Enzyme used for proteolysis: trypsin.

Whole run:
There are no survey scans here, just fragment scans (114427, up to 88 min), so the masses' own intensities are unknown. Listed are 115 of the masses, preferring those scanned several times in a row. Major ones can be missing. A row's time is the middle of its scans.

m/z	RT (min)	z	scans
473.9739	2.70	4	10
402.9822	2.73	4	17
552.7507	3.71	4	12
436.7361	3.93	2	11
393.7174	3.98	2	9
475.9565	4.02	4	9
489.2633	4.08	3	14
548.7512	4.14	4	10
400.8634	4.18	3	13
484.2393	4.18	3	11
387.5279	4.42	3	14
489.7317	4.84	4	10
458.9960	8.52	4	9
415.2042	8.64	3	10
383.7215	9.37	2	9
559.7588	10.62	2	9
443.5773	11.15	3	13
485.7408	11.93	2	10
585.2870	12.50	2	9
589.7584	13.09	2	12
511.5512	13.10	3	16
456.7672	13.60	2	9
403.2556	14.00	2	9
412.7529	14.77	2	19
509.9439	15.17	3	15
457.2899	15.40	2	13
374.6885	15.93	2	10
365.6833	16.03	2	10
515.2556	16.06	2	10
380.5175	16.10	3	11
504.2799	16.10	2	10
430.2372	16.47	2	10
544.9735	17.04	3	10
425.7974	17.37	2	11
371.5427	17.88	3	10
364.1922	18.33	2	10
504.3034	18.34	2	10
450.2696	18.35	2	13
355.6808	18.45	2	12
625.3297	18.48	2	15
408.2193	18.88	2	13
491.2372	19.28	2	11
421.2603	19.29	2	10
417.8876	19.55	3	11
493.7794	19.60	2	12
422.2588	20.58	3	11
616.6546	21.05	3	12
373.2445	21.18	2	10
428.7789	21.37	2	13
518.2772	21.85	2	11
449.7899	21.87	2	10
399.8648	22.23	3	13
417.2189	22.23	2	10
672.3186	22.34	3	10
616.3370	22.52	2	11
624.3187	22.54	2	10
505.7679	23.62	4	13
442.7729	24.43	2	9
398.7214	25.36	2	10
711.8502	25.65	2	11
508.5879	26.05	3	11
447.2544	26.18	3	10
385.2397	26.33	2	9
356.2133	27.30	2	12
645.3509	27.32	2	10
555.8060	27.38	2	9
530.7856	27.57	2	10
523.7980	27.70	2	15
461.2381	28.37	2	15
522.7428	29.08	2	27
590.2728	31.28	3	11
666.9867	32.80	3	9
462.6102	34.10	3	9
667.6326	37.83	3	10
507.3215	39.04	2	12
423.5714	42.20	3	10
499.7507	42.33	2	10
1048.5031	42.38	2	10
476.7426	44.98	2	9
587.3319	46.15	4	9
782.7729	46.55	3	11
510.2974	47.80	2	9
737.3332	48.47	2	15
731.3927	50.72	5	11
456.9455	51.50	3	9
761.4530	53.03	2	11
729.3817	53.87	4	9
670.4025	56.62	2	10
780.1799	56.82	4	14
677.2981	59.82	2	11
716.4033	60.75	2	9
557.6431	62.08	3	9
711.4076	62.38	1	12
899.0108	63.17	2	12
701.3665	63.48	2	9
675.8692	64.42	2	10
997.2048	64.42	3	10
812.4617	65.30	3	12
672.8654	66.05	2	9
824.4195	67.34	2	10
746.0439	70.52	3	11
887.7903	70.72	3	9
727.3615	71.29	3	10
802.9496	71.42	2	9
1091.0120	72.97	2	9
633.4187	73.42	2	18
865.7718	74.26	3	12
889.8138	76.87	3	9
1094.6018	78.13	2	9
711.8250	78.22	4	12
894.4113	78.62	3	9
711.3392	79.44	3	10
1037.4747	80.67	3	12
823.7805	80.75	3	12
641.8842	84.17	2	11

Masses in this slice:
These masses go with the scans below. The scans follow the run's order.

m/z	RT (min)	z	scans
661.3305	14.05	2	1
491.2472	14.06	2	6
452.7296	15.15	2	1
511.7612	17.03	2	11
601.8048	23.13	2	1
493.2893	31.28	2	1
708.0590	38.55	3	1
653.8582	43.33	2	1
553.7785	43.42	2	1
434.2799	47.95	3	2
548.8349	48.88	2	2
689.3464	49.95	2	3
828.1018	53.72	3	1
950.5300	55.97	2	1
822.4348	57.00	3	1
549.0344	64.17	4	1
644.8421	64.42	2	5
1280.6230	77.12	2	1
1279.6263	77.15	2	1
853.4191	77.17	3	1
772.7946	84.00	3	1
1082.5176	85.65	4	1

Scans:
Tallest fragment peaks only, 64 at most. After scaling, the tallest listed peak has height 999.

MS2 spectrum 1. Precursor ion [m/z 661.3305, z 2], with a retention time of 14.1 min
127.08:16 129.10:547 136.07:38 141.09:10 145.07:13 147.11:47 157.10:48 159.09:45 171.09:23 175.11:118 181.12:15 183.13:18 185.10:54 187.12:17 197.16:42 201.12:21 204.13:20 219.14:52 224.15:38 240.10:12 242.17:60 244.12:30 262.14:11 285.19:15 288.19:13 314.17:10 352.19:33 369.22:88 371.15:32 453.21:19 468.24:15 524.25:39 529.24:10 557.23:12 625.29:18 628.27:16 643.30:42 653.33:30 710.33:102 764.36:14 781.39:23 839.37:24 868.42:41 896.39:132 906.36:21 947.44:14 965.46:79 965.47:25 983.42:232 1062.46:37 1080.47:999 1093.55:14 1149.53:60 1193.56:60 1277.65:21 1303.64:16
Match: KLPSGEWAYDR
Est. probability: 99%
Fragment assignments:
127.08 16 unassigned
129.10 547 unassigned
136.07 38 imm. Y
141.09 10 unassigned
145.07 13 unassigned
147.11 47 unassigned
157.10 48 unassigned
159.09 45 imm. W
171.09 23 unassigned
175.11 118 unassigned
181.12 15 unassigned
183.13 18 unassigned
185.10 54 unassigned
187.12 17 unassigned
197.16 42 unassigned
201.12 21 unassigned
204.13 20 unassigned
219.14 52 unassigned
224.15 38 unassigned
240.10 12 unassigned
242.17 60 unassigned
244.12 30 unassigned
262.14 11 unassigned
285.19 15 unassigned
288.19 13 unassigned
314.17 10 unassigned
352.19 33 unassigned
369.22 88 unassigned
371.15 32 unassigned
453.21 19 y3
468.24 15 unassigned
524.25 39 y4
529.24 10 unassigned
557.23 12 unassigned
625.29 18 unassigned
628.27 16 internal-PSGEWA
643.30 42 unassigned
653.33 30 unassigned
710.33 102 y5
764.36 14 unassigned
781.39 23 b7-NH3
839.37 24 y6
868.42 41 unassigned
896.39 132 y7
906.36 21 unassigned
947.44 14 unassigned
965.46 79 unassigned
965.47 25 unassigned
983.42 232 y8
1062.46 37 y9-H2O
1080.47 999 y9
1093.55 14 unassigned
1149.53 60 unassigned
1193.56 60 y10
1277.65 21 unassigned
1303.64 16 unassigned

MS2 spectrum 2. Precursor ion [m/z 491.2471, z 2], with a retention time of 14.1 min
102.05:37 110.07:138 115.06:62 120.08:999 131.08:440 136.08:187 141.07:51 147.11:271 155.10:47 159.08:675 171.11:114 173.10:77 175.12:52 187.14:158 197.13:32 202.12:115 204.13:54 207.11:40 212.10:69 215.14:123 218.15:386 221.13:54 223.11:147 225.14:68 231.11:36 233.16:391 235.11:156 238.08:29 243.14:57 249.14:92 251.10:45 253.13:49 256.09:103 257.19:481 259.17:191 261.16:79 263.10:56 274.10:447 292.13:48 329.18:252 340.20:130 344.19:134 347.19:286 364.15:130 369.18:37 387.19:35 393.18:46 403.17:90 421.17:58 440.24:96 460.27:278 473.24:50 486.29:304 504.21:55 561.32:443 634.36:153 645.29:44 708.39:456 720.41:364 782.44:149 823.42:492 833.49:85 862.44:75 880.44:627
Match: TGDFTIEAK
Est. probability: 99%
Fragment assignments:
102.05 37 unassigned
110.07 138 unassigned
115.06 62 unassigned
120.08 999 imm. F
131.08 440 a2
136.08 187 unassigned
141.07 51 b2-H2O
147.11 271 y1
155.10 47 unassigned
159.08 675 b2
171.11 114 unassigned
173.10 77 unassigned
175.12 52 unassigned
187.14 158 unassigned
197.13 32 internal-TI-H2O
202.12 115 unassigned
204.13 54 unassigned
207.11 40 unassigned
212.10 69 unassigned
215.14 123 internal-TI
218.15 386 y2
221.13 54 unassigned
223.11 147 unassigned
225.14 68 unassigned
231.11 36 unassigned
233.16 391 unassigned
235.11 156 internal-DF-CO
238.08 29 unassigned
243.14 57 internal-IE
249.14 92 unassigned
251.10 45 unassigned
253.13 49 unassigned
256.09 103 b3-H2O
257.19 481 unassigned
259.17 191 unassigned
261.16 79 unassigned
263.10 56 internal-DF
274.10 447 b3
292.13 48 unassigned
329.18 252 y3-H2O
340.20 130 unassigned
344.19 134 unassigned
347.19 286 y3
364.15 130 internal-DFT
369.18 37 unassigned
387.19 35 unassigned
393.18 46 a4
403.17 90 b4-H2O
421.17 58 b4
440.24 96 unassigned
460.27 278 y4
473.24 50 unassigned
486.29 304 unassigned
504.21 55 b5-H2O
561.32 443 y5
634.36 153 unassigned
645.29 44 unassigned
708.39 456 y6
720.41 364 unassigned
782.44 149 unassigned
823.42 492 y7
833.49 85 unassigned
862.44 75 y8-H2O
880.44 627 y8

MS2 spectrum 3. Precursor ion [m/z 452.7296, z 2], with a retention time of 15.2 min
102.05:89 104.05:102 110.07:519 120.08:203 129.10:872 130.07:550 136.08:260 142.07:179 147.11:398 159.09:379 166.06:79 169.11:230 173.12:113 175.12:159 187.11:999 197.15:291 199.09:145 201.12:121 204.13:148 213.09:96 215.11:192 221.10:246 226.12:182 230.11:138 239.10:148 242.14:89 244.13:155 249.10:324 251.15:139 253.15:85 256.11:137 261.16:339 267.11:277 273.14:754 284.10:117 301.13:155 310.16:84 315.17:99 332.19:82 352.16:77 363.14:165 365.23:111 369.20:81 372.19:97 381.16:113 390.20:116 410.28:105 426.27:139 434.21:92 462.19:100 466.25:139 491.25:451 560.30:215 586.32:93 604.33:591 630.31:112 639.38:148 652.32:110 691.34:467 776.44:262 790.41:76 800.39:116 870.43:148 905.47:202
Match: NWLTENK
Est. probability: 99%
Fragment assignments:
102.05 89 imm. E
104.05 102 unassigned
110.07 519 unassigned
120.08 203 unassigned
129.10 872 unassigned
130.07 550 unassigned
136.08 260 unassigned
142.07 179 unassigned
147.11 398 y1
159.09 379 imm. W
166.06 79 unassigned
169.11 230 unassigned
173.12 113 unassigned
175.12 159 unassigned
187.11 999 unassigned
197.15 291 unassigned
199.09 145 unassigned
201.12 121 unassigned
204.13 148 unassigned
213.09 96 unassigned
215.11 192 unassigned
221.10 246 unassigned
226.12 182 unassigned
230.11 138 unassigned
239.10 148 unassigned
242.14 89 unassigned
244.13 155 y2-NH3
249.10 324 unassigned
251.15 139 unassigned
253.15 85 unassigned
256.11 137 unassigned
261.16 339 y2
267.11 277 unassigned
273.14 754 unassigned
284.10 117 b2-NH3
301.13 155 b2
310.16 84 unassigned
315.17 99 unassigned
332.19 82 unassigned
352.16 77 unassigned
363.14 165 unassigned
365.23 111 unassigned
369.20 81 unassigned
372.19 97 y3-H2O
381.16 113 unassigned
390.20 116 y3
410.28 105 unassigned
426.27 139 unassigned
434.21 92 unassigned
462.19 100 unassigned
466.25 139 unassigned
491.25 451 y4
560.30 215 unassigned
586.32 93 y5-H2O
604.33 591 y5
630.31 112 unassigned
639.38 148 unassigned
652.32 110 unassigned
691.34 467 unassigned
776.44 262 unassigned
790.41 76 y6
800.39 116 unassigned
870.43 148 unassigned
905.47 202 unassigned

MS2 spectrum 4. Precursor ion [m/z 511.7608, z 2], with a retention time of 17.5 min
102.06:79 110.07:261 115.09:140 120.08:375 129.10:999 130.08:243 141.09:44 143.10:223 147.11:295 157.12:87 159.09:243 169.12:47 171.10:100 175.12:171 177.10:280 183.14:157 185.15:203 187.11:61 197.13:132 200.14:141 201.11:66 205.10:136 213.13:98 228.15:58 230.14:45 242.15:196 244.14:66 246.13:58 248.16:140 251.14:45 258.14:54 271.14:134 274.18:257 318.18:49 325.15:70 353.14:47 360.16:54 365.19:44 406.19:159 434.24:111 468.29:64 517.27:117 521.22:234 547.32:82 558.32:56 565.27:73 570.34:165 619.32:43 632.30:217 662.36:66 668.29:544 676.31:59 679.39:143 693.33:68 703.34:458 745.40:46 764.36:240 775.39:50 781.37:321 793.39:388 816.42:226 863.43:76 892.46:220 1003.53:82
Match: GFLADQDVR at M+2
Est. probability: 99%
Fragment assignments:
102.06 79 unassigned
110.07 261 unassigned
115.09 140 unassigned
120.08 375 imm. F
129.10 999 unassigned
130.08 243 unassigned
141.09 44 unassigned
143.10 223 unassigned
147.11 295 unassigned
157.12 87 unassigned
159.09 243 unassigned
169.12 47 unassigned
171.10 100 unassigned
175.12 171 y1
177.10 280 a2
183.14 157 unassigned
185.15 203 unassigned
187.11 61 unassigned
197.13 132 unassigned
200.14 141 unassigned
201.11 66 unassigned
205.10 136 b2
213.13 98 unassigned
228.15 58 unassigned
230.14 45 unassigned
242.15 196 unassigned
244.14 66 unassigned
246.13 58 unassigned
248.16 140 unassigned
251.14 45 unassigned
258.14 54 unassigned
271.14 134 unassigned
274.18 257 y2
318.18 49 b3
325.15 70 unassigned
353.14 47 unassigned
360.16 54 unassigned
365.19 44 unassigned
406.19 159 unassigned
434.24 111 unassigned
468.29 64 unassigned
517.27 117 y4
521.22 234 unassigned
547.32 82 unassigned
558.32 56 unassigned
565.27 73 unassigned
570.34 165 unassigned
619.32 43 unassigned
632.30 217 b6
662.36 66 unassigned
668.29 544 unassigned
676.31 59 unassigned
679.39 143 unassigned
693.33 68 unassigned
703.34 458 y6
745.40 46 unassigned
764.36 240 unassigned
775.39 50 unassigned
781.37 321 unassigned
793.39 388 unassigned
816.42 226 y7
863.43 76 unassigned
892.46 220 unassigned
1003.53 82 unassigned

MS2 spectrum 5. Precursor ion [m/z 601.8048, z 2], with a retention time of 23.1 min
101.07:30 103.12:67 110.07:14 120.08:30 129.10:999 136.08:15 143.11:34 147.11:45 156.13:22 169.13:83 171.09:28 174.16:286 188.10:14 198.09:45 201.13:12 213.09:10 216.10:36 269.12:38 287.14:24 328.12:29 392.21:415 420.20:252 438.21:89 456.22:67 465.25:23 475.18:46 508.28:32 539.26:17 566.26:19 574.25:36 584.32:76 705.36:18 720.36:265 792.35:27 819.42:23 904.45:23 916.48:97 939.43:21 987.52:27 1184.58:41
Match: QSAPVPDDFVK
Est. probability: 99%
Fragment assignments:
101.07 30 a1
103.12 67 unassigned
110.07 14 unassigned
120.08 30 imm. F
129.10 999 y1-H2O
136.08 15 unassigned
143.11 34 unassigned
147.11 45 y1
156.13 22 unassigned
169.13 83 unassigned
171.09 28 unassigned
174.16 286 unassigned
188.10 14 a2
198.09 45 b2-H2O
201.13 12 unassigned
213.09 10 unassigned
216.10 36 b2
269.12 38 b3-H2O
287.14 24 b3
328.12 29 internal-PDD
392.21 415 unassigned
420.20 252 unassigned
438.21 89 unassigned
456.22 67 unassigned
465.25 23 b5-H2O
475.18 46 internal-PDDF
508.28 32 y4
539.26 17 unassigned
566.26 19 unassigned
574.25 36 internal-PDDFV
584.32 76 unassigned
705.36 18 unassigned
720.36 265 y6
792.35 27 b8-H2O
819.42 23 y7
904.45 23 unassigned
916.48 97 y8
939.43 21 b9-H2O
987.52 27 y9
1184.58 41 unassigned

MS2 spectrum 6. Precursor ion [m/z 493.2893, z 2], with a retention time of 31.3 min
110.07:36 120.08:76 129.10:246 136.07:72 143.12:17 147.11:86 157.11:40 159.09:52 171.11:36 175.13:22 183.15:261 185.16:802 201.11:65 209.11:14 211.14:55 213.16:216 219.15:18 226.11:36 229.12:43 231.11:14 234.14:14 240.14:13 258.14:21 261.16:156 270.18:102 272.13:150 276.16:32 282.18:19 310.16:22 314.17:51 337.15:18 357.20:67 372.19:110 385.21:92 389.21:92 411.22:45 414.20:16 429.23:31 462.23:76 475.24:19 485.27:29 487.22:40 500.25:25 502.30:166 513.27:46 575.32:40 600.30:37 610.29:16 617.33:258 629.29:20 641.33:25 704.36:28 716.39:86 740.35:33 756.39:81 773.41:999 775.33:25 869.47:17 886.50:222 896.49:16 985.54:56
Match: VLGVDLQNK
Est. probability: 99%
Fragment assignments:
110.07 36 unassigned
120.08 76 unassigned
129.10 246 y1-H2O
136.07 72 unassigned
143.12 17 internal-LG-CO
147.11 86 y1
157.11 40 unassigned
159.09 52 unassigned
171.11 36 internal-LG
175.13 22 unassigned
183.15 261 unassigned
185.16 802 a2
201.11 65 unassigned
209.11 14 unassigned
211.14 55 unassigned
213.16 216 b2
219.15 18 unassigned
226.11 36 unassigned
229.12 43 internal-DL
231.11 14 unassigned
234.14 14 unassigned
240.14 13 unassigned
258.14 21 unassigned
261.16 156 y2
270.18 102 b3
272.13 150 unassigned
276.16 32 unassigned
282.18 19 unassigned
310.16 22 unassigned
314.17 51 unassigned
337.15 18 unassigned
357.20 67 unassigned
372.19 110 y3-NH3
385.21 92 internal-LGVD
389.21 92 y3
411.22 45 unassigned
414.20 16 unassigned
429.23 31 unassigned
462.23 76 unassigned
475.24 19 unassigned
485.27 29 y4-NH3
487.22 40 unassigned
500.25 25 unassigned
502.30 166 y4
513.27 46 unassigned
575.32 40 unassigned
600.30 37 y5-NH3
610.29 16 unassigned
617.33 258 y5
629.29 20 unassigned
641.33 25 unassigned
704.36 28 unassigned
716.39 86 y6
740.35 33 unassigned
756.39 81 y7-NH3
773.41 999 y7
775.33 25 unassigned
869.47 17 y8-NH3
886.50 222 y8
896.49 16 unassigned
985.54 56 unassigned

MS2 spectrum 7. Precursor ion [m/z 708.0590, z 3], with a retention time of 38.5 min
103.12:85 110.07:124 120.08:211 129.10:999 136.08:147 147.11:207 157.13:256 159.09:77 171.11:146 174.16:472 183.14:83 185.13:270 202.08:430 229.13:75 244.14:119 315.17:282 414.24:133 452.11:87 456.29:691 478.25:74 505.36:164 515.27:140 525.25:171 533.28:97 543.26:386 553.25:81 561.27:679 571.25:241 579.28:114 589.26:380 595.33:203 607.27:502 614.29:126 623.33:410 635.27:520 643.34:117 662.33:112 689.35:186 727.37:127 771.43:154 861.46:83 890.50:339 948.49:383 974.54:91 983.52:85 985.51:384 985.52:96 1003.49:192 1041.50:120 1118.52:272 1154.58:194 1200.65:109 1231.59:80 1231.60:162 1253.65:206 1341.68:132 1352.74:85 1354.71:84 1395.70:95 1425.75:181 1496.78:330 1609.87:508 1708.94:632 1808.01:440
Match: SNIVVIAATNRPN[Deamidated]SIDPALR
Est. probability: 85%
Other possibilities: SNIVVIAATN[Deamidated]RPNSIDPALR - 10%
The fragments leave the site open.
Fragment assignments under the best match:
103.12 85 unassigned
110.07 124 unassigned
120.08 211 unassigned
129.10 999 unassigned
136.08 147 unassigned
147.11 207 unassigned
157.13 256 unassigned
159.09 77 unassigned
171.11 146 unassigned
174.16 472 unassigned
183.14 83 unassigned
185.13 270 unassigned
202.08 430 b2
229.13 75 unassigned
244.14 119 unassigned
315.17 282 b3
414.24 133 b4
452.11 87 unassigned
456.29 691 y4
478.25 74 unassigned
505.36 164 unassigned
515.27 140 unassigned
525.25 171 unassigned
533.28 97 unassigned
543.26 386 unassigned
553.25 81 unassigned
561.27 679 unassigned
571.25 241 unassigned
579.28 114 unassigned
589.26 380 unassigned
595.33 203 unassigned
607.27 502 unassigned
614.29 126 unassigned
623.33 410 unassigned
635.27 520 unassigned
643.34 117 unassigned
662.33 112 unassigned
689.35 186 unassigned
727.37 127 unassigned
771.43 154 y7
861.46 83 unassigned
890.50 339 unassigned
948.49 383 unassigned
974.54 91 b19 2+
983.52 85 y9
985.51 384 unassigned
985.52 96 unassigned
1003.49 192 unassigned
1041.50 120 unassigned
1118.52 272 unassigned
1154.58 194 unassigned
1200.65 109 unassigned
1231.59 80 unassigned
1231.60 162 unassigned
1253.65 206 y11
1341.68 132 unassigned
1352.74 85 unassigned
1354.71 84 y12
1395.70 95 unassigned
1425.75 181 y13
1496.78 330 y14
1609.87 508 y15
1708.94 632 y16
1808.01 440 y17

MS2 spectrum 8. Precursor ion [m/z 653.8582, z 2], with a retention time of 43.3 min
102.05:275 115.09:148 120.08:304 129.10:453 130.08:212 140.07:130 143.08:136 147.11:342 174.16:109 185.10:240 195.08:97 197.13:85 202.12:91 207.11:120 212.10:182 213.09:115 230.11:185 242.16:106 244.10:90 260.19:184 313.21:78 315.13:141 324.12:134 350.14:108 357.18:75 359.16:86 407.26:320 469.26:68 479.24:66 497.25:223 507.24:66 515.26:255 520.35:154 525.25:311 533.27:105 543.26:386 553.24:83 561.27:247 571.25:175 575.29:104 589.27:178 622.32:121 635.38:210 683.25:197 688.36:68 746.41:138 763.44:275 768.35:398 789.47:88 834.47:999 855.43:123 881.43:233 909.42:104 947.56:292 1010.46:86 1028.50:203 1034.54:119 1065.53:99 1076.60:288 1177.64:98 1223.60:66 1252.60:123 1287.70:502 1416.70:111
Match: QTEIAQDIFLK at M+1
Est. probability: 99%
Fragment assignments:
102.05 275 imm. E
115.09 148 unassigned
120.08 304 imm. F
129.10 453 unassigned
130.08 212 unassigned
140.07 130 unassigned
143.08 136 unassigned
147.11 342 y1
174.16 109 unassigned
185.10 240 unassigned
195.08 97 unassigned
197.13 85 unassigned
202.12 91 a2
207.11 120 unassigned
212.10 182 b2-H2O
213.09 115 b2-NH3
230.11 185 b2
242.16 106 unassigned
244.10 90 unassigned
260.19 184 y2
313.21 78 unassigned
315.13 141 internal-AQD
324.12 134 unassigned
350.14 108 unassigned
357.18 75 internal-QDI
359.16 86 b3
407.26 320 y3
469.26 68 unassigned
479.24 66 unassigned
497.25 223 unassigned
507.24 66 unassigned
515.26 255 unassigned
520.35 154 y4
525.25 311 unassigned
533.27 105 unassigned
543.26 386 unassigned
553.24 83 unassigned
561.27 247 unassigned
571.25 175 unassigned
575.29 104 unassigned
589.27 178 unassigned
622.32 121 unassigned
635.38 210 y5
683.25 197 unassigned
688.36 68 unassigned
746.41 138 y6-NH3
763.44 275 y6
768.35 398 b7-H2O
789.47 88 unassigned
834.47 999 y7
855.43 123 unassigned
881.43 233 b8-H2O
909.42 104 unassigned
947.56 292 y8
1010.46 86 unassigned
1028.50 203 b9-H2O
1034.54 119 unassigned
1065.53 99 unassigned
1076.60 288 y9
1177.64 98 y10
1223.60 66 unassigned
1252.60 123 unassigned
1287.70 502 unassigned
1416.70 111 unassigned

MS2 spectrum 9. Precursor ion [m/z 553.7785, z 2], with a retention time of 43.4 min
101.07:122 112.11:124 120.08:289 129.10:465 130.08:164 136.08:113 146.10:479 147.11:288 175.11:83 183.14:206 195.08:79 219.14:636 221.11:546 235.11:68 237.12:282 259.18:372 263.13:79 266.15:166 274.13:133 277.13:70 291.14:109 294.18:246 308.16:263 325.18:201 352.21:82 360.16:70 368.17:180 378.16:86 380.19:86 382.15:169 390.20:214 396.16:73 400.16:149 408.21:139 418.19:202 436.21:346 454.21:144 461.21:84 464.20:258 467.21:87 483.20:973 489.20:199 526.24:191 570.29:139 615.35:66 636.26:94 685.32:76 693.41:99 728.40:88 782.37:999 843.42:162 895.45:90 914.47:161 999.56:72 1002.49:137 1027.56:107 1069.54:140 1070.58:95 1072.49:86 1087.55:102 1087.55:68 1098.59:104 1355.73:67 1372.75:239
Match: NPIPDFEFK
Est. probability: 99%
Fragment assignments:
101.07 122 unassigned
112.11 124 unassigned
120.08 289 imm. F
129.10 465 unassigned
130.08 164 unassigned
136.08 113 unassigned
146.10 479 unassigned
147.11 288 y1
175.11 83 unassigned
183.14 206 unassigned
195.08 79 b2-NH3
219.14 636 unassigned
221.11 546 unassigned
235.11 68 unassigned
237.12 282 unassigned
259.18 372 unassigned
263.13 79 unassigned
266.15 166 unassigned
274.13 133 unassigned
277.13 70 y4-NH3 2+
291.14 109 unassigned
294.18 246 y2
308.16 263 b3-NH3
325.18 201 b3
352.21 82 unassigned
360.16 70 internal-PDF
368.17 180 unassigned
378.16 86 unassigned
380.19 86 unassigned
382.15 169 unassigned
390.20 214 unassigned
396.16 73 unassigned
400.16 149 unassigned
408.21 139 unassigned
418.19 202 unassigned
436.21 346 unassigned
454.21 144 unassigned
461.21 84 unassigned
464.20 258 unassigned
467.21 87 unassigned
483.20 973 unassigned
489.20 199 internal-PDFE
526.24 191 unassigned
570.29 139 y4
615.35 66 unassigned
636.26 94 internal-PDFEF
685.32 76 y5
693.41 99 unassigned
728.40 88 unassigned
782.37 999 y6
843.42 162 unassigned
895.45 90 y7
914.47 161 unassigned
999.56 72 unassigned
1002.49 137 unassigned
1027.56 107 unassigned
1069.54 140 unassigned
1070.58 95 unassigned
1072.49 86 unassigned
1087.55 102 unassigned
1087.55 68 unassigned
1098.59 104 unassigned
1355.73 67 unassigned
1372.75 239 unassigned

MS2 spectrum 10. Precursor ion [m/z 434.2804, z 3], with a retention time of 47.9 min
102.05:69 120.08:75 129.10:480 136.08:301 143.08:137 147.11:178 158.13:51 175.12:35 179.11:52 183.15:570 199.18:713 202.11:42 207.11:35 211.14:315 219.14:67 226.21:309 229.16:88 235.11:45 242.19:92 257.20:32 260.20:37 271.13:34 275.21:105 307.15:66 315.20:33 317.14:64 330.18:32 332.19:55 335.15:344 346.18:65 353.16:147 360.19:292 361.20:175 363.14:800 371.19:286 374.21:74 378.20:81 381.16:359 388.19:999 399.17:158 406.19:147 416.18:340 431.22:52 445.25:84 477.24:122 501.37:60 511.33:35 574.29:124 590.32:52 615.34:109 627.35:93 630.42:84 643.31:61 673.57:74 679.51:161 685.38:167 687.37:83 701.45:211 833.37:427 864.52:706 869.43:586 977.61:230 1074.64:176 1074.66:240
Match: ILPLYAEILKK
Est. probability: 99%
Fragment assignments:
102.05 69 imm. E
120.08 75 unassigned
129.10 480 y1-H2O
136.08 301 imm. Y
143.08 137 unassigned
147.11 178 y1
158.13 51 unassigned
175.12 35 unassigned
179.11 52 unassigned
183.15 570 unassigned
199.18 713 a2
202.11 42 unassigned
207.11 35 unassigned
211.14 315 unassigned
219.14 67 unassigned
226.21 309 unassigned
229.16 88 unassigned
235.11 45 unassigned
242.19 92 unassigned
257.20 32 y2-H2O
260.20 37 unassigned
271.13 34 unassigned
275.21 105 y2
307.15 66 unassigned
315.20 33 unassigned
317.14 64 unassigned
330.18 32 unassigned
332.19 55 unassigned
335.15 344 unassigned
346.18 65 unassigned
353.16 147 unassigned
360.19 292 unassigned
361.20 175 unassigned
363.14 800 unassigned
371.19 286 unassigned
374.21 74 internal-PLY
378.20 81 unassigned
381.16 359 unassigned
388.19 999 unassigned
399.17 158 unassigned
406.19 147 unassigned
416.18 340 unassigned
431.22 52 unassigned
445.25 84 internal-PLYA
477.24 122 internal-LYAE
501.37 60 y4
511.33 35 unassigned
574.29 124 internal-PLYAE
590.32 52 unassigned
615.34 109 unassigned
627.35 93 unassigned
630.42 84 y5
643.31 61 unassigned
673.57 74 unassigned
679.51 161 unassigned
685.38 167 unassigned
687.37 83 unassigned
701.45 211 y6
833.37 427 unassigned
864.52 706 y7
869.43 586 unassigned
977.61 230 y8
1074.64 176 unassigned
1074.66 240 y9

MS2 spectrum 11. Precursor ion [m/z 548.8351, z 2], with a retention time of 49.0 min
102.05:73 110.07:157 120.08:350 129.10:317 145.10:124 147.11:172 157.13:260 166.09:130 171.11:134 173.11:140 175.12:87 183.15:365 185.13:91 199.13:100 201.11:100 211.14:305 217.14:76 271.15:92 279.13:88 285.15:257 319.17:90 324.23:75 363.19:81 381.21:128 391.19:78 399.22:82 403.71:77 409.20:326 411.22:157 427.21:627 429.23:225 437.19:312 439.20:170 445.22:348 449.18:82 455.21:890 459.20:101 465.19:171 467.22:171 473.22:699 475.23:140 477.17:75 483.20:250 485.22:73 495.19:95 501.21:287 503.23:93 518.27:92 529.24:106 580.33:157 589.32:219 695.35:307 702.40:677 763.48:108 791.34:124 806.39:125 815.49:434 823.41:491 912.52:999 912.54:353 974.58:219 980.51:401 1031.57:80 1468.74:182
Match: LAPLLAEIEK
Est. probability: 90%
Fragment assignments:
102.05 73 imm. E
110.07 157 unassigned
120.08 350 unassigned
129.10 317 y1-H2O
145.10 124 unassigned
147.11 172 y1
157.13 260 unassigned
166.09 130 unassigned
171.11 134 unassigned
173.11 140 unassigned
175.12 87 unassigned
183.15 365 unassigned
185.13 91 b2
199.13 100 unassigned
201.11 100 unassigned
211.14 305 unassigned
217.14 76 unassigned
271.15 92 unassigned
279.13 88 unassigned
285.15 257 unassigned
319.17 90 unassigned
324.23 75 unassigned
363.19 81 unassigned
381.21 128 unassigned
391.19 78 unassigned
399.22 82 unassigned
403.71 77 unassigned
409.20 326 unassigned
411.22 157 unassigned
427.21 627 unassigned
429.23 225 unassigned
437.19 312 unassigned
439.20 170 unassigned
445.22 348 unassigned
449.18 82 unassigned
455.21 890 unassigned
459.20 101 unassigned
465.19 171 unassigned
467.22 171 unassigned
473.22 699 unassigned
475.23 140 unassigned
477.17 75 unassigned
483.20 250 unassigned
485.22 73 unassigned
495.19 95 unassigned
501.21 287 unassigned
503.23 93 unassigned
518.27 92 unassigned
529.24 106 unassigned
580.33 157 unassigned
589.32 219 y5
695.35 307 unassigned
702.40 677 y6
763.48 108 unassigned
791.34 124 unassigned
806.39 125 unassigned
815.49 434 y7
823.41 491 unassigned
912.52 999 unassigned
912.54 353 y8
974.58 219 unassigned
980.51 401 unassigned
1031.57 80 unassigned
1468.74 182 unassigned

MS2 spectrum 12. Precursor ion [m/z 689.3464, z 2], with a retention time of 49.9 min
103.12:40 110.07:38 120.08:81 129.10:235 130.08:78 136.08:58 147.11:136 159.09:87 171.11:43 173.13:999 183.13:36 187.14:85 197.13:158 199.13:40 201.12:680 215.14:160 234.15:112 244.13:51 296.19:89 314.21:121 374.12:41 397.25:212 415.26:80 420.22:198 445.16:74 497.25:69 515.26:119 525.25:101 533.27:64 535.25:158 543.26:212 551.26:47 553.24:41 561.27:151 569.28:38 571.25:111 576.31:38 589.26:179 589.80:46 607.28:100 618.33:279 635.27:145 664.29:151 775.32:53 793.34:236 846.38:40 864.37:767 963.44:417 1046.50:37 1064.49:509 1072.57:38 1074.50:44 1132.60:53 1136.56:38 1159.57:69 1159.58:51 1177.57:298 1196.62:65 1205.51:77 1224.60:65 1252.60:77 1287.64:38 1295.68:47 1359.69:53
Match: SILTVAEEDWSK
Est. probability: 99%
Fragment assignments:
103.12 40 unassigned
110.07 38 unassigned
120.08 81 unassigned
129.10 235 unassigned
130.08 78 unassigned
136.08 58 unassigned
147.11 136 y1
159.09 87 imm. W
171.11 43 unassigned
173.13 999 a2
183.13 36 unassigned
187.14 85 unassigned
197.13 158 internal-LT-H2O
199.13 40 unassigned
201.12 680 b2
215.14 160 internal-LT
234.15 112 y2
244.13 51 unassigned
296.19 89 unassigned
314.21 121 b3
374.12 41 internal-EED
397.25 212 b4-H2O
415.26 80 b4
420.22 198 y3
445.16 74 unassigned
497.25 69 unassigned
515.26 119 unassigned
525.25 101 unassigned
533.27 64 unassigned
535.25 158 y4
543.26 212 unassigned
551.26 47 unassigned
553.24 41 unassigned
561.27 151 unassigned
569.28 38 unassigned
571.25 111 unassigned
576.31 38 unassigned
589.26 179 unassigned
589.80 46 unassigned
607.28 100 unassigned
618.33 279 unassigned
635.27 145 unassigned
664.29 151 y5
775.32 53 y6-H2O
793.34 236 y6
846.38 40 unassigned
864.37 767 y7
963.44 417 y8
1046.50 37 unassigned
1064.49 509 y9
1072.57 38 unassigned
1074.50 44 unassigned
1132.60 53 unassigned
1136.56 38 unassigned
1159.57 69 y10-H2O
1159.58 51 unassigned
1177.57 298 y10
1196.62 65 unassigned
1205.51 77 unassigned
1224.60 65 unassigned
1252.60 77 unassigned
1287.64 38 unassigned
1295.68 47 unassigned
1359.69 53 unassigned

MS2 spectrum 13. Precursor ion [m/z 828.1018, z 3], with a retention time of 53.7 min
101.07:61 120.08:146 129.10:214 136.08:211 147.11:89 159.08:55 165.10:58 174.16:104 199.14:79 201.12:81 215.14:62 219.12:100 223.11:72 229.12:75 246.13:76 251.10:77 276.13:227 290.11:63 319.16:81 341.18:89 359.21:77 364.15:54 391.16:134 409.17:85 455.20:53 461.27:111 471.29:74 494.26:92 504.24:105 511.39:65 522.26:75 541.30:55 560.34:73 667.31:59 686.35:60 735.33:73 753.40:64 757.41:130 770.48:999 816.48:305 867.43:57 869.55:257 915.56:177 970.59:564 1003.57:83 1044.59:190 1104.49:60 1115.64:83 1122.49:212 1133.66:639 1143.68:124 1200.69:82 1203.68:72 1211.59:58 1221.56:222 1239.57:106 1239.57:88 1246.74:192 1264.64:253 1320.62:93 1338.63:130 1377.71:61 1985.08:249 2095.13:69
Match: EPM[Oxidation]VLGHESSGVVVEVGEAVTLVK at M+1
Est. probability: 70%
Other possibilities: EP[Oxidation]MVLGHESSGVVVEVGEAVTLVK at M+1 - 20%
The fragments leave the site open.
Fragment assignments under the best match:
101.07 61 unassigned
120.08 146 unassigned
129.10 214 unassigned
136.08 211 unassigned
147.11 89 unassigned
159.08 55 unassigned
165.10 58 unassigned
174.16 104 unassigned
199.14 79 unassigned
201.12 81 unassigned
215.14 62 unassigned
219.12 100 unassigned
223.11 72 unassigned
229.12 75 unassigned
246.13 76 unassigned
251.10 77 unassigned
276.13 227 unassigned
290.11 63 unassigned
319.16 81 unassigned
341.18 89 unassigned
359.21 77 unassigned
364.15 54 unassigned
391.16 134 unassigned
409.17 85 unassigned
455.20 53 unassigned
461.27 111 unassigned
471.29 74 unassigned
494.26 92 unassigned
504.24 105 unassigned
511.39 65 unassigned
522.26 75 unassigned
541.30 55 unassigned
560.34 73 unassigned
667.31 59 unassigned
686.35 60 unassigned
735.33 73 unassigned
753.40 64 unassigned
757.41 130 unassigned
770.48 999 unassigned
816.48 305 y8
867.43 57 unassigned
869.55 257 unassigned
915.56 177 y9
970.59 564 unassigned
1003.57 83 unassigned
1044.59 190 y10
1104.49 60 unassigned
1115.64 83 unassigned
1122.49 212 b11-H2O
1133.66 639 unassigned
1143.68 124 y11
1200.69 82 unassigned
1203.68 72 unassigned
1211.59 58 unassigned
1221.56 222 b12-H2O
1239.57 106 b12
1239.57 88 unassigned
1246.74 192 unassigned
1264.64 253 unassigned
1320.62 93 b13-H2O
1338.63 130 b13
1377.71 61 unassigned
1985.08 249 unassigned
2095.13 69 unassigned

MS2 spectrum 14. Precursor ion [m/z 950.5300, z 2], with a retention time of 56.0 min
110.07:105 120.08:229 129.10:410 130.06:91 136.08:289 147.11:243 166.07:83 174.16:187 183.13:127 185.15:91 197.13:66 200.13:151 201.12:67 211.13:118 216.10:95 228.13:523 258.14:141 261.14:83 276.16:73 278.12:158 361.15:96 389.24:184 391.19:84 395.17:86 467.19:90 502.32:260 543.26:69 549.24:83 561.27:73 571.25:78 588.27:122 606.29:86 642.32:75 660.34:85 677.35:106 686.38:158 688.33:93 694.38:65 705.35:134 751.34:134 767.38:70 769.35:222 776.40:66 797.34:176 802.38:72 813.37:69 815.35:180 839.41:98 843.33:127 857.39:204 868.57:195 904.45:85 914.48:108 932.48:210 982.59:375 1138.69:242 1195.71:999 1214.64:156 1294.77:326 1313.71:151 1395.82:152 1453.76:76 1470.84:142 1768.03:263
Match: LNYNTVGGVNGPLVILEK
Est. probability: 99%
Fragment assignments:
110.07 105 unassigned
120.08 229 unassigned
129.10 410 y1-H2O
130.06 91 unassigned
136.08 289 imm. Y
147.11 243 y1
166.07 83 unassigned
174.16 187 unassigned
183.13 127 unassigned
185.15 91 unassigned
197.13 66 unassigned
200.13 151 unassigned
201.12 67 unassigned
211.13 118 unassigned
216.10 95 internal-NT
228.13 523 b2
258.14 141 unassigned
261.14 83 unassigned
276.16 73 y2
278.12 158 internal-NY
361.15 96 unassigned
389.24 184 y3
391.19 84 unassigned
395.17 86 unassigned
467.19 90 unassigned
502.32 260 y4
543.26 69 unassigned
549.24 83 unassigned
561.27 73 unassigned
571.25 78 unassigned
588.27 122 b5-H2O
606.29 86 b5
642.32 75 unassigned
660.34 85 unassigned
677.35 106 unassigned
686.38 158 unassigned
688.33 93 b6-NH3
694.38 65 unassigned
705.35 134 b6
751.34 134 unassigned
767.38 70 unassigned
769.35 222 unassigned
776.40 66 unassigned
797.34 176 unassigned
802.38 72 b8-NH3
813.37 69 unassigned
815.35 180 unassigned
839.41 98 unassigned
843.33 127 unassigned
857.39 204 unassigned
868.57 195 unassigned
904.45 85 unassigned
914.48 108 unassigned
932.48 210 unassigned
982.59 375 y9
1138.69 242 y11
1195.71 999 y12
1214.64 156 unassigned
1294.77 326 y13
1313.71 151 unassigned
1395.82 152 y14
1453.76 76 unassigned
1470.84 142 unassigned
1768.03 263 unassigned

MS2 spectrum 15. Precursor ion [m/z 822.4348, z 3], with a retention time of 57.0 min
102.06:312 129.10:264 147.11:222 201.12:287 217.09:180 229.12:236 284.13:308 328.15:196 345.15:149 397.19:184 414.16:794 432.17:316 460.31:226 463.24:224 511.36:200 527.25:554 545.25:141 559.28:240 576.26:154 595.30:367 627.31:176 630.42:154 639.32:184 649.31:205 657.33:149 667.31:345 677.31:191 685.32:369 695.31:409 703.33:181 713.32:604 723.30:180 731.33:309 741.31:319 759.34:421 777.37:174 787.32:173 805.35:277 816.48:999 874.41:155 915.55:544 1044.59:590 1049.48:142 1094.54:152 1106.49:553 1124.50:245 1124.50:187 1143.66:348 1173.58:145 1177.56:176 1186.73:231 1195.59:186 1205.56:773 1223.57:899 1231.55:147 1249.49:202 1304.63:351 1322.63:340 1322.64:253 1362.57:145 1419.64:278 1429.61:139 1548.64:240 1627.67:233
Match: EPMVLGHESSGVVVEVGEAVTLVK
Est. probability: 90%
Fragment assignments:
102.06 312 a1
129.10 264 unassigned
147.11 222 unassigned
201.12 287 unassigned
217.09 180 unassigned
229.12 236 unassigned
284.13 308 unassigned
328.15 196 unassigned
345.15 149 unassigned
397.19 184 unassigned
414.16 794 unassigned
432.17 316 unassigned
460.31 226 y4
463.24 224 unassigned
511.36 200 unassigned
527.25 554 unassigned
545.25 141 unassigned
559.28 240 unassigned
576.26 154 unassigned
595.30 367 unassigned
627.31 176 b6
630.42 154 y6
639.32 184 unassigned
649.31 205 unassigned
657.33 149 unassigned
667.31 345 unassigned
677.31 191 unassigned
685.32 369 unassigned
695.31 409 unassigned
703.33 181 unassigned
713.32 604 unassigned
723.30 180 unassigned
731.33 309 unassigned
741.31 319 unassigned
759.34 421 unassigned
777.37 174 unassigned
787.32 173 unassigned
805.35 277 unassigned
816.48 999 y8
874.41 155 unassigned
915.55 544 y9
1044.59 590 y10
1049.48 142 b10-H2O
1094.54 152 unassigned
1106.49 553 b11-H2O
1124.50 245 unassigned
1124.50 187 b11
1143.66 348 y11
1173.58 145 unassigned
1177.56 176 unassigned
1186.73 231 unassigned
1195.59 186 unassigned
1205.56 773 b12-H2O
1223.57 899 b12
1231.55 147 unassigned
1249.49 202 unassigned
1304.63 351 b13-H2O
1322.63 340 unassigned
1322.64 253 b13
1362.57 145 unassigned
1419.64 278 unassigned
1429.61 139 unassigned
1548.64 240 unassigned
1627.67 233 unassigned

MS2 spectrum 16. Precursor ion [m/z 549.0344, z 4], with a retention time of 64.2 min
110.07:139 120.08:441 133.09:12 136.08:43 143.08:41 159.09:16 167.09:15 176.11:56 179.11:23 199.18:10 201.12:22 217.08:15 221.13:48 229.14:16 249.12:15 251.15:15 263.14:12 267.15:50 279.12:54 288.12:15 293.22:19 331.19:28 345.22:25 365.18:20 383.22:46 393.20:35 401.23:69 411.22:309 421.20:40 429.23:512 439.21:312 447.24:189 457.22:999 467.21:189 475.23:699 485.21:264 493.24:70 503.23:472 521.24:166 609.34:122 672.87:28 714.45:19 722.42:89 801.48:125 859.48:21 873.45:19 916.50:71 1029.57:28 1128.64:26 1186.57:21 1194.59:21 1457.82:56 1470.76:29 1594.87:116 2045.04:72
Match: FTDAYHLDSILGHIYSIAR at M+1
Est. probability: 99%
Fragment assignments:
110.07 139 imm. H
120.08 441 imm. F
133.09 12 unassigned
136.08 43 imm. Y
143.08 41 unassigned
159.09 16 unassigned
167.09 15 unassigned
176.11 56 unassigned
179.11 23 unassigned
199.18 10 unassigned
201.12 22 unassigned
217.08 15 unassigned
221.13 48 a2
229.14 16 unassigned
249.12 15 b2
251.15 15 unassigned
263.14 12 unassigned
267.15 50 unassigned
279.12 54 unassigned
288.12 15 internal-TDA
293.22 19 unassigned
331.19 28 unassigned
345.22 25 unassigned
365.18 20 unassigned
383.22 46 unassigned
393.20 35 unassigned
401.23 69 unassigned
411.22 309 unassigned
421.20 40 unassigned
429.23 512 unassigned
439.21 312 unassigned
447.24 189 unassigned
457.22 999 unassigned
467.21 189 unassigned
475.23 699 unassigned
485.21 264 unassigned
493.24 70 unassigned
503.23 472 unassigned
521.24 166 unassigned
609.34 122 y5
672.87 28 y12 2+
714.45 19 unassigned
722.42 89 y6
801.48 125 unassigned
859.48 21 y7
873.45 19 unassigned
916.50 71 y8
1029.57 28 y9
1128.64 26 unassigned
1186.57 21 unassigned
1194.59 21 unassigned
1457.82 56 y13
1470.76 29 unassigned
1594.87 116 y14
2045.04 72 y18

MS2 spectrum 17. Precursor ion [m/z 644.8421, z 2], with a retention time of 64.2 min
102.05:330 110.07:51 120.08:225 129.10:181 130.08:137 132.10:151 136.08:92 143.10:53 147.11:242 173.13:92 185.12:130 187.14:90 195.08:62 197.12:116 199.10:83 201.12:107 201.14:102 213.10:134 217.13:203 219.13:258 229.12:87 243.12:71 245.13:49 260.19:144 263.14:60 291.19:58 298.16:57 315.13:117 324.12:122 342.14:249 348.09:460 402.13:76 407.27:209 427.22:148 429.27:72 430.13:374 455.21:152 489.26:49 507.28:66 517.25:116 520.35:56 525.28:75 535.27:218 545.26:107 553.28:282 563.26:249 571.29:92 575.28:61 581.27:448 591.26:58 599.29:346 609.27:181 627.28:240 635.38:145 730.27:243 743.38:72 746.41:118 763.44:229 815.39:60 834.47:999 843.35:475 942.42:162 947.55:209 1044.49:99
Match: [Gln->pyro-Glu]-QTEIAQDIFLK
Est. probability: 99%
Fragment assignments:
102.05 330 imm. E
110.07 51 unassigned
120.08 225 imm. F
129.10 181 unassigned
130.08 137 unassigned
132.10 151 unassigned
136.08 92 unassigned
143.10 53 unassigned
147.11 242 unassigned
173.13 92 unassigned
185.12 130 unassigned
187.14 90 unassigned
195.08 62 b2-H2O
197.12 116 unassigned
199.10 83 unassigned
201.12 107 unassigned
201.14 102 unassigned
213.10 134 unassigned
217.13 203 unassigned
219.13 258 unassigned
229.12 87 unassigned
243.12 71 unassigned
245.13 49 unassigned
260.19 144 y2
263.14 60 unassigned
291.19 58 unassigned
298.16 57 unassigned
315.13 117 internal-AQD
324.12 122 b3-H2O
342.14 249 unassigned
348.09 460 unassigned
402.13 76 unassigned
407.27 209 y3
427.22 148 a4
429.27 72 unassigned
430.13 374 unassigned
455.21 152 b4
489.26 49 unassigned
507.28 66 unassigned
517.25 116 unassigned
520.35 56 y4
525.28 75 unassigned
535.27 218 unassigned
545.26 107 unassigned
553.28 282 unassigned
563.26 249 unassigned
571.29 92 unassigned
575.28 61 unassigned
581.27 448 unassigned
591.26 58 unassigned
599.29 346 unassigned
609.27 181 unassigned
627.28 240 unassigned
635.38 145 y5
730.27 243 unassigned
743.38 72 unassigned
746.41 118 y6-NH3
763.44 229 y6
815.39 60 unassigned
834.47 999 y7
843.35 475 unassigned
942.42 162 unassigned
947.55 209 y8
1044.49 99 unassigned

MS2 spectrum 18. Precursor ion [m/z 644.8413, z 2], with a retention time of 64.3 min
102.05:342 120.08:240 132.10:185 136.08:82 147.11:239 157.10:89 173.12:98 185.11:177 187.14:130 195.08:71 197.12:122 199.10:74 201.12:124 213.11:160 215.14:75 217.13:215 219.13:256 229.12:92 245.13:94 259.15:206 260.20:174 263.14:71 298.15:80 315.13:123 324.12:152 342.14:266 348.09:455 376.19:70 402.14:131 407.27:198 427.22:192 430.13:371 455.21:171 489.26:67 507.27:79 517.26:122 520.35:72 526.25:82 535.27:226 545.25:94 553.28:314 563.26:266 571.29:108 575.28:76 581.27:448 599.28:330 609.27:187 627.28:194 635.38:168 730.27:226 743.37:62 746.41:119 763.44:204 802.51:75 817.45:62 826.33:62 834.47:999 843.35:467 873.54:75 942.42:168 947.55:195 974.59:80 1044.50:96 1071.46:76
Same precursor as scan 17 and at about the same time. The peaks in common include scan 17's b4, y2, y3, y4, y5, y6, y7 and y8.
Match: [Gln->pyro-Glu]-QTEIAQDIFLK
Est. probability: 99%
Fragment assignments:
102.05 342 imm. E
120.08 240 imm. F
132.10 185 unassigned
136.08 82 unassigned
147.11 239 unassigned
157.10 89 unassigned
173.12 98 unassigned
185.11 177 unassigned
187.14 130 unassigned
195.08 71 b2-H2O
197.12 122 unassigned
199.10 74 unassigned
201.12 124 unassigned
213.11 160 unassigned
215.14 75 unassigned
217.13 215 unassigned
219.13 256 unassigned
229.12 92 unassigned
245.13 94 unassigned
259.15 206 unassigned
260.20 174 y2
263.14 71 unassigned
298.15 80 unassigned
315.13 123 unassigned
324.12 152 b3-H2O
342.14 266 unassigned
348.09 455 unassigned
376.19 70 internal-DIF
402.14 131 unassigned
407.27 198 y3
427.22 192 a4
430.13 371 unassigned
455.21 171 b4
489.26 67 unassigned
507.27 79 unassigned
517.26 122 unassigned
520.35 72 y4
526.25 82 b5
535.27 226 unassigned
545.25 94 unassigned
553.28 314 unassigned
563.26 266 unassigned
571.29 108 unassigned
575.28 76 unassigned
581.27 448 unassigned
599.28 330 unassigned
609.27 187 unassigned
627.28 194 unassigned
635.38 168 y5
730.27 226 unassigned
743.37 62 unassigned
746.41 119 y6-NH3
763.44 204 y6
802.51 75 unassigned
817.45 62 y7-NH3
826.33 62 unassigned
834.47 999 y7
843.35 467 unassigned
873.54 75 unassigned
942.42 168 unassigned
947.55 195 y8
974.59 80 unassigned
1044.50 96 unassigned
1071.46 76 unassigned

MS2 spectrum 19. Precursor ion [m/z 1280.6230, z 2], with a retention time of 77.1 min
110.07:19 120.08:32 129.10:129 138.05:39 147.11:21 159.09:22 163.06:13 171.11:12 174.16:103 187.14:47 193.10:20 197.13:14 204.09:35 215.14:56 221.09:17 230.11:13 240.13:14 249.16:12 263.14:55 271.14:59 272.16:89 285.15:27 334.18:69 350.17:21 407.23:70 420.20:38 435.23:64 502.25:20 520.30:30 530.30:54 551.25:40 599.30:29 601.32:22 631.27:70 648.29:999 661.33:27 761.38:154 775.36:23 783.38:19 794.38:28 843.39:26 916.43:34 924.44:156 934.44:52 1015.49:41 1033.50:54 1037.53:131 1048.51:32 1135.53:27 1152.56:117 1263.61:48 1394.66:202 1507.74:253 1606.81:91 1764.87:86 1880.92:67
Match: TLGYLMDGTVLNQDIYIPMGGMR at M+2
Est. probability: 99%
Fragment assignments:
110.07 19 unassigned
120.08 32 unassigned
129.10 129 unassigned
138.05 39 unassigned
147.11 21 unassigned
159.09 22 unassigned
163.06 13 unassigned
171.11 12 internal-LG
174.16 103 unassigned
187.14 47 a2
193.10 20 internal-GY-CO
197.13 14 b2-H2O
204.09 35 unassigned
215.14 56 b2
221.09 17 internal-GY
230.11 13 unassigned
240.13 14 unassigned
249.16 12 unassigned
263.14 55 unassigned
271.14 59 unassigned
272.16 89 b3
285.15 27 unassigned
334.18 69 internal-LGY
350.17 21 unassigned
407.23 70 a4
420.20 38 y4
435.23 64 b4
502.25 20 unassigned
520.30 30 unassigned
530.30 54 b5-H2O
551.25 40 y5
599.30 29 unassigned
601.32 22 unassigned
631.27 70 y6-NH3
648.29 999 y6
661.33 27 b6-H2O
761.38 154 y7
775.36 23 unassigned
783.38 19 unassigned
794.38 28 b7
843.39 26 unassigned
916.43 34 unassigned
924.44 156 y8
934.44 52 b9-H2O
1015.49 41 unassigned
1033.50 54 b10-H2O
1037.53 131 y9
1048.51 32 unassigned
1135.53 27 y10-NH3
1152.56 117 y10
1263.61 48 unassigned
1394.66 202 y12
1507.74 253 y13
1606.81 91 y14
1764.87 86 y16
1880.92 67 unassigned

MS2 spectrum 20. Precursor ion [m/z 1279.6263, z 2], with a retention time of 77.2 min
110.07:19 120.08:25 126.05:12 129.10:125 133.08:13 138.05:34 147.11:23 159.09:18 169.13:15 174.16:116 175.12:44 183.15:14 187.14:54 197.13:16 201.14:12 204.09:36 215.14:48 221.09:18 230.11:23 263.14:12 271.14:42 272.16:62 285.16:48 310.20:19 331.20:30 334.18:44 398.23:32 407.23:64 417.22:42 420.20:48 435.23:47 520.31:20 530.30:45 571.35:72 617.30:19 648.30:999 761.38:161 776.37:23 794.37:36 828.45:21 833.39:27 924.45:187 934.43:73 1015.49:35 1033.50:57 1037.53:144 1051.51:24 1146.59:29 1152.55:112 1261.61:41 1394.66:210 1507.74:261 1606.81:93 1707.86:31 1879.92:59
Match: TLGYLMDGTVLNQDIYIPMGGMR
Est. probability: 99%
Fragment assignments:
110.07 19 unassigned
120.08 25 unassigned
126.05 12 unassigned
129.10 125 unassigned
133.08 13 unassigned
138.05 34 unassigned
147.11 23 unassigned
159.09 18 unassigned
169.13 15 unassigned
174.16 116 unassigned
175.12 44 unassigned
183.15 14 unassigned
187.14 54 unassigned
197.13 16 b2-H2O
201.14 12 unassigned
204.09 36 unassigned
215.14 48 b2
221.09 18 internal-GY
230.11 23 unassigned
263.14 12 unassigned
271.14 42 unassigned
272.16 62 b3
285.16 48 unassigned
310.20 19 unassigned
331.20 30 unassigned
334.18 44 internal-LGY
398.23 32 unassigned
407.23 64 a4
417.22 42 b4-H2O
420.20 48 y4
435.23 47 b4
520.31 20 unassigned
530.30 45 b5-H2O
571.35 72 unassigned
617.30 19 unassigned
648.30 999 y6
761.38 161 y7
776.37 23 b7-H2O
794.37 36 b7
828.45 21 unassigned
833.39 27 b8-H2O
924.45 187 y8
934.43 73 b9-H2O
1015.49 35 unassigned
1033.50 57 b10-H2O
1037.53 144 y9
1051.51 24 b10
1146.59 29 b11-H2O
1152.55 112 y10
1261.61 41 b12-NH3
1394.66 210 y12
1507.74 261 y13
1606.81 93 y14
1707.86 31 y15
1879.92 59 y17

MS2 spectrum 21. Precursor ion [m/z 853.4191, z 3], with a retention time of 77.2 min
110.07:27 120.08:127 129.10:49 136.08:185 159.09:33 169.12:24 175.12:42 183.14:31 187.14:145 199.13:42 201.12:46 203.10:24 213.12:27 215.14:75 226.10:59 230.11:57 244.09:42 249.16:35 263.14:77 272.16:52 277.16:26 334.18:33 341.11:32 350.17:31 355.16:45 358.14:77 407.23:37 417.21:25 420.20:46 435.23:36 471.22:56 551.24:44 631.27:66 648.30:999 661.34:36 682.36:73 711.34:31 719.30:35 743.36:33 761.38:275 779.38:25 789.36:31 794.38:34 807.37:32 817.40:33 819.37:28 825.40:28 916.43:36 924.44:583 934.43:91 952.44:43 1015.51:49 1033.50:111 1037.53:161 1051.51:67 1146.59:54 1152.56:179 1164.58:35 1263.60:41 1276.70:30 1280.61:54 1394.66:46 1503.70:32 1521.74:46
Same neutral mass as scan 20, in a different charge state and at about the same time. The peaks in common include scan 20's b10, y4, y6, y7, y8, y9, y10 and y12.
Match: TLGYLMDGTVLNQDIYIPMGGMR
Est. probability: 99%
Fragment assignments:
110.07 27 unassigned
120.08 127 unassigned
129.10 49 unassigned
136.08 185 imm. Y
159.09 33 unassigned
169.12 24 unassigned
175.12 42 y1
183.14 31 unassigned
187.14 145 a2
199.13 42 unassigned
201.12 46 internal-TV
203.10 24 unassigned
213.12 27 unassigned
215.14 75 b2
226.10 59 unassigned
230.11 57 unassigned
244.09 42 internal-QD
249.16 35 internal-YL-CO
263.14 77 unassigned
272.16 52 b3
277.16 26 internal-YL
334.18 33 internal-LGY
341.11 32 unassigned
350.17 31 unassigned
355.16 45 unassigned
358.14 77 internal-NQD
407.23 37 a4
417.21 25 b4-H2O
420.20 46 y4
435.23 36 b4
471.22 56 internal-LNQD
551.24 44 y5
631.27 66 y6-NH3
648.30 999 y6
661.34 36 b6-H2O
682.36 73 unassigned
711.34 31 unassigned
719.30 35 unassigned
743.36 33 unassigned
761.38 275 y7
779.38 25 unassigned
789.36 31 unassigned
794.38 34 b7
807.37 32 unassigned
817.40 33 unassigned
819.37 28 unassigned
825.40 28 unassigned
916.43 36 unassigned
924.44 583 y8
934.43 91 b9-H2O
952.44 43 b9
1015.51 49 unassigned
1033.50 111 b10-H2O
1037.53 161 y9
1051.51 67 b10
1146.59 54 b11-H2O
1152.56 179 y10
1164.58 35 b11
1263.60 41 y11-NH3
1276.70 30 unassigned
1280.61 54 y11
1394.66 46 y12
1503.70 32 b14-H2O
1521.74 46 b14

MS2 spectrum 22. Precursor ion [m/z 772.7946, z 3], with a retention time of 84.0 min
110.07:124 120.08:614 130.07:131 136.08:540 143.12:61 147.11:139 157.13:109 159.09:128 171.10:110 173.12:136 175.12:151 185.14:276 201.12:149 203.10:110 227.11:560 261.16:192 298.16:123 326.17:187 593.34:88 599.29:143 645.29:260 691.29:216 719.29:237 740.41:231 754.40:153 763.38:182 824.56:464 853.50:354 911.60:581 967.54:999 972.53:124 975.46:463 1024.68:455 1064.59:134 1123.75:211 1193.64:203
Match: AIAHISFINPEVISPLLAVAIK
Est. probability: 90%
Fragment assignments:
110.07 124 imm. H
120.08 614 imm. F
130.07 131 unassigned
136.08 540 unassigned
143.12 61 unassigned
147.11 139 y1
157.13 109 a2
159.09 128 unassigned
171.10 110 unassigned
173.12 136 unassigned
175.12 151 unassigned
185.14 276 unassigned
201.12 149 internal-IS
203.10 110 unassigned
227.11 560 unassigned
261.16 192 internal-FI
298.16 123 unassigned
326.17 187 internal-PEV
593.34 88 b6
599.29 143 unassigned
645.29 260 unassigned
691.29 216 unassigned
719.29 237 unassigned
740.41 231 b7
754.40 153 unassigned
763.38 182 unassigned
824.56 464 y8
853.50 354 b8
911.60 581 y9
967.54 999 b9
972.53 124 unassigned
975.46 463 unassigned
1024.68 455 y10
1064.59 134 b10
1123.75 211 y11
1193.64 203 b11

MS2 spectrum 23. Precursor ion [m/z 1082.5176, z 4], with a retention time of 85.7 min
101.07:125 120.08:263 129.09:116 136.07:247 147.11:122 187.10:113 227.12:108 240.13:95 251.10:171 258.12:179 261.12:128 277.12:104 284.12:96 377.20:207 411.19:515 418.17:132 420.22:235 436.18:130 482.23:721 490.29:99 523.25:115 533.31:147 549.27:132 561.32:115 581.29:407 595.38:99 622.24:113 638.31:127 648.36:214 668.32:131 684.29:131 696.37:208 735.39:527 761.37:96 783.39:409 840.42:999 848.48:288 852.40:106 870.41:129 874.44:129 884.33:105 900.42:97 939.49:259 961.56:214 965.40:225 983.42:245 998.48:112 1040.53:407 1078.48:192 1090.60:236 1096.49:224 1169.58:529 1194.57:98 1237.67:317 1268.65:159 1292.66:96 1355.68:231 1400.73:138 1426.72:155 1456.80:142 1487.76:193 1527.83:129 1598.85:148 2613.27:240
Match: DYQNTFDVIITDSSDPEGPAASLFQQSYFELLSSALTEK
Est. probability: 90%
Fragment assignments:
101.07 125 imm. Q
120.08 263 imm. F
129.09 116 unassigned
136.07 247 imm. Y
147.11 122 unassigned
187.10 113 unassigned
227.12 108 unassigned
240.13 95 unassigned
251.10 171 a2
258.12 179 unassigned
261.12 128 unassigned
277.12 104 unassigned
284.12 96 unassigned
377.20 207 y3
411.19 515 unassigned
418.17 132 unassigned
420.22 235 unassigned
436.18 130 unassigned
482.23 721 unassigned
490.29 99 y4
523.25 115 internal-PEGPAA
533.31 147 unassigned
549.27 132 unassigned
561.32 115 y5
581.29 407 unassigned
595.38 99 unassigned
622.24 113 b5
638.31 127 unassigned
648.36 214 y6
668.32 131 unassigned
684.29 131 unassigned
696.37 208 unassigned
735.39 527 y7
761.37 96 unassigned
783.39 409 unassigned
840.42 999 unassigned
848.48 288 y8
852.40 106 unassigned
870.41 129 unassigned
874.44 129 unassigned
884.33 105 b7
900.42 97 unassigned
939.49 259 unassigned
961.56 214 y9
965.40 225 b8-H2O
983.42 245 b8
998.48 112 unassigned
1040.53 407 unassigned
1078.48 192 b9-H2O
1090.60 236 y10
1096.49 224 b9
1169.58 529 unassigned
1194.57 98 unassigned
1237.67 317 y11
1268.65 159 unassigned
1292.66 96 unassigned
1355.68 231 y25-H2O 2+
1400.73 138 y12
1426.72 155 unassigned
1456.80 142 unassigned
1487.76 193 y13
1527.83 129 unassigned
1598.85 148 unassigned
2613.27 240 y24

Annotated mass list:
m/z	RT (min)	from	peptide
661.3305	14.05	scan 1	KLPSGEWAYDR
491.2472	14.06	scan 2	TGDFTIEAK
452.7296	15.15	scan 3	NWLTENK
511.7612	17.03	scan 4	GFLADQDVR at M+2
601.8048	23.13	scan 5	QSAPVPDDFVK
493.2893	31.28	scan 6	VLGVDLQNK
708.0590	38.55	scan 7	SNIVVIAATNRPN[Deamidated]SIDPALR (site uncertain)
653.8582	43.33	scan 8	QTEIAQDIFLK at M+1
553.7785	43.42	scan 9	NPIPDFEFK
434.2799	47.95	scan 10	ILPLYAEILKK
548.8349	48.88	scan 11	LAPLLAEIEK
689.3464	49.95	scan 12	SILTVAEEDWSK
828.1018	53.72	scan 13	EPM[Oxidation]VLGHESSGVVVEVGEAVTLVK at M+1 (site uncertain)
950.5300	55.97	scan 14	LNYNTVGGVNGPLVILEK
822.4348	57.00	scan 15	EPMVLGHESSGVVVEVGEAVTLVK
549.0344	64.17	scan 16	FTDAYHLDSILGHIYSIAR at M+1
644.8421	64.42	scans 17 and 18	[Gln->pyro-Glu]-QTEIAQDIFLK
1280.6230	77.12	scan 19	TLGYLMDGTVLNQDIYIPMGGMR at M+2
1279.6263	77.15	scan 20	TLGYLMDGTVLNQDIYIPMGGMR
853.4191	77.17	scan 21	TLGYLMDGTVLNQDIYIPMGGMR
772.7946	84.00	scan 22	AIAHISFINPEVISPLLAVAIK
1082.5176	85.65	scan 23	DYQNTFDVIITDSSDPEGPAASLFQQSYFELLSSALTEK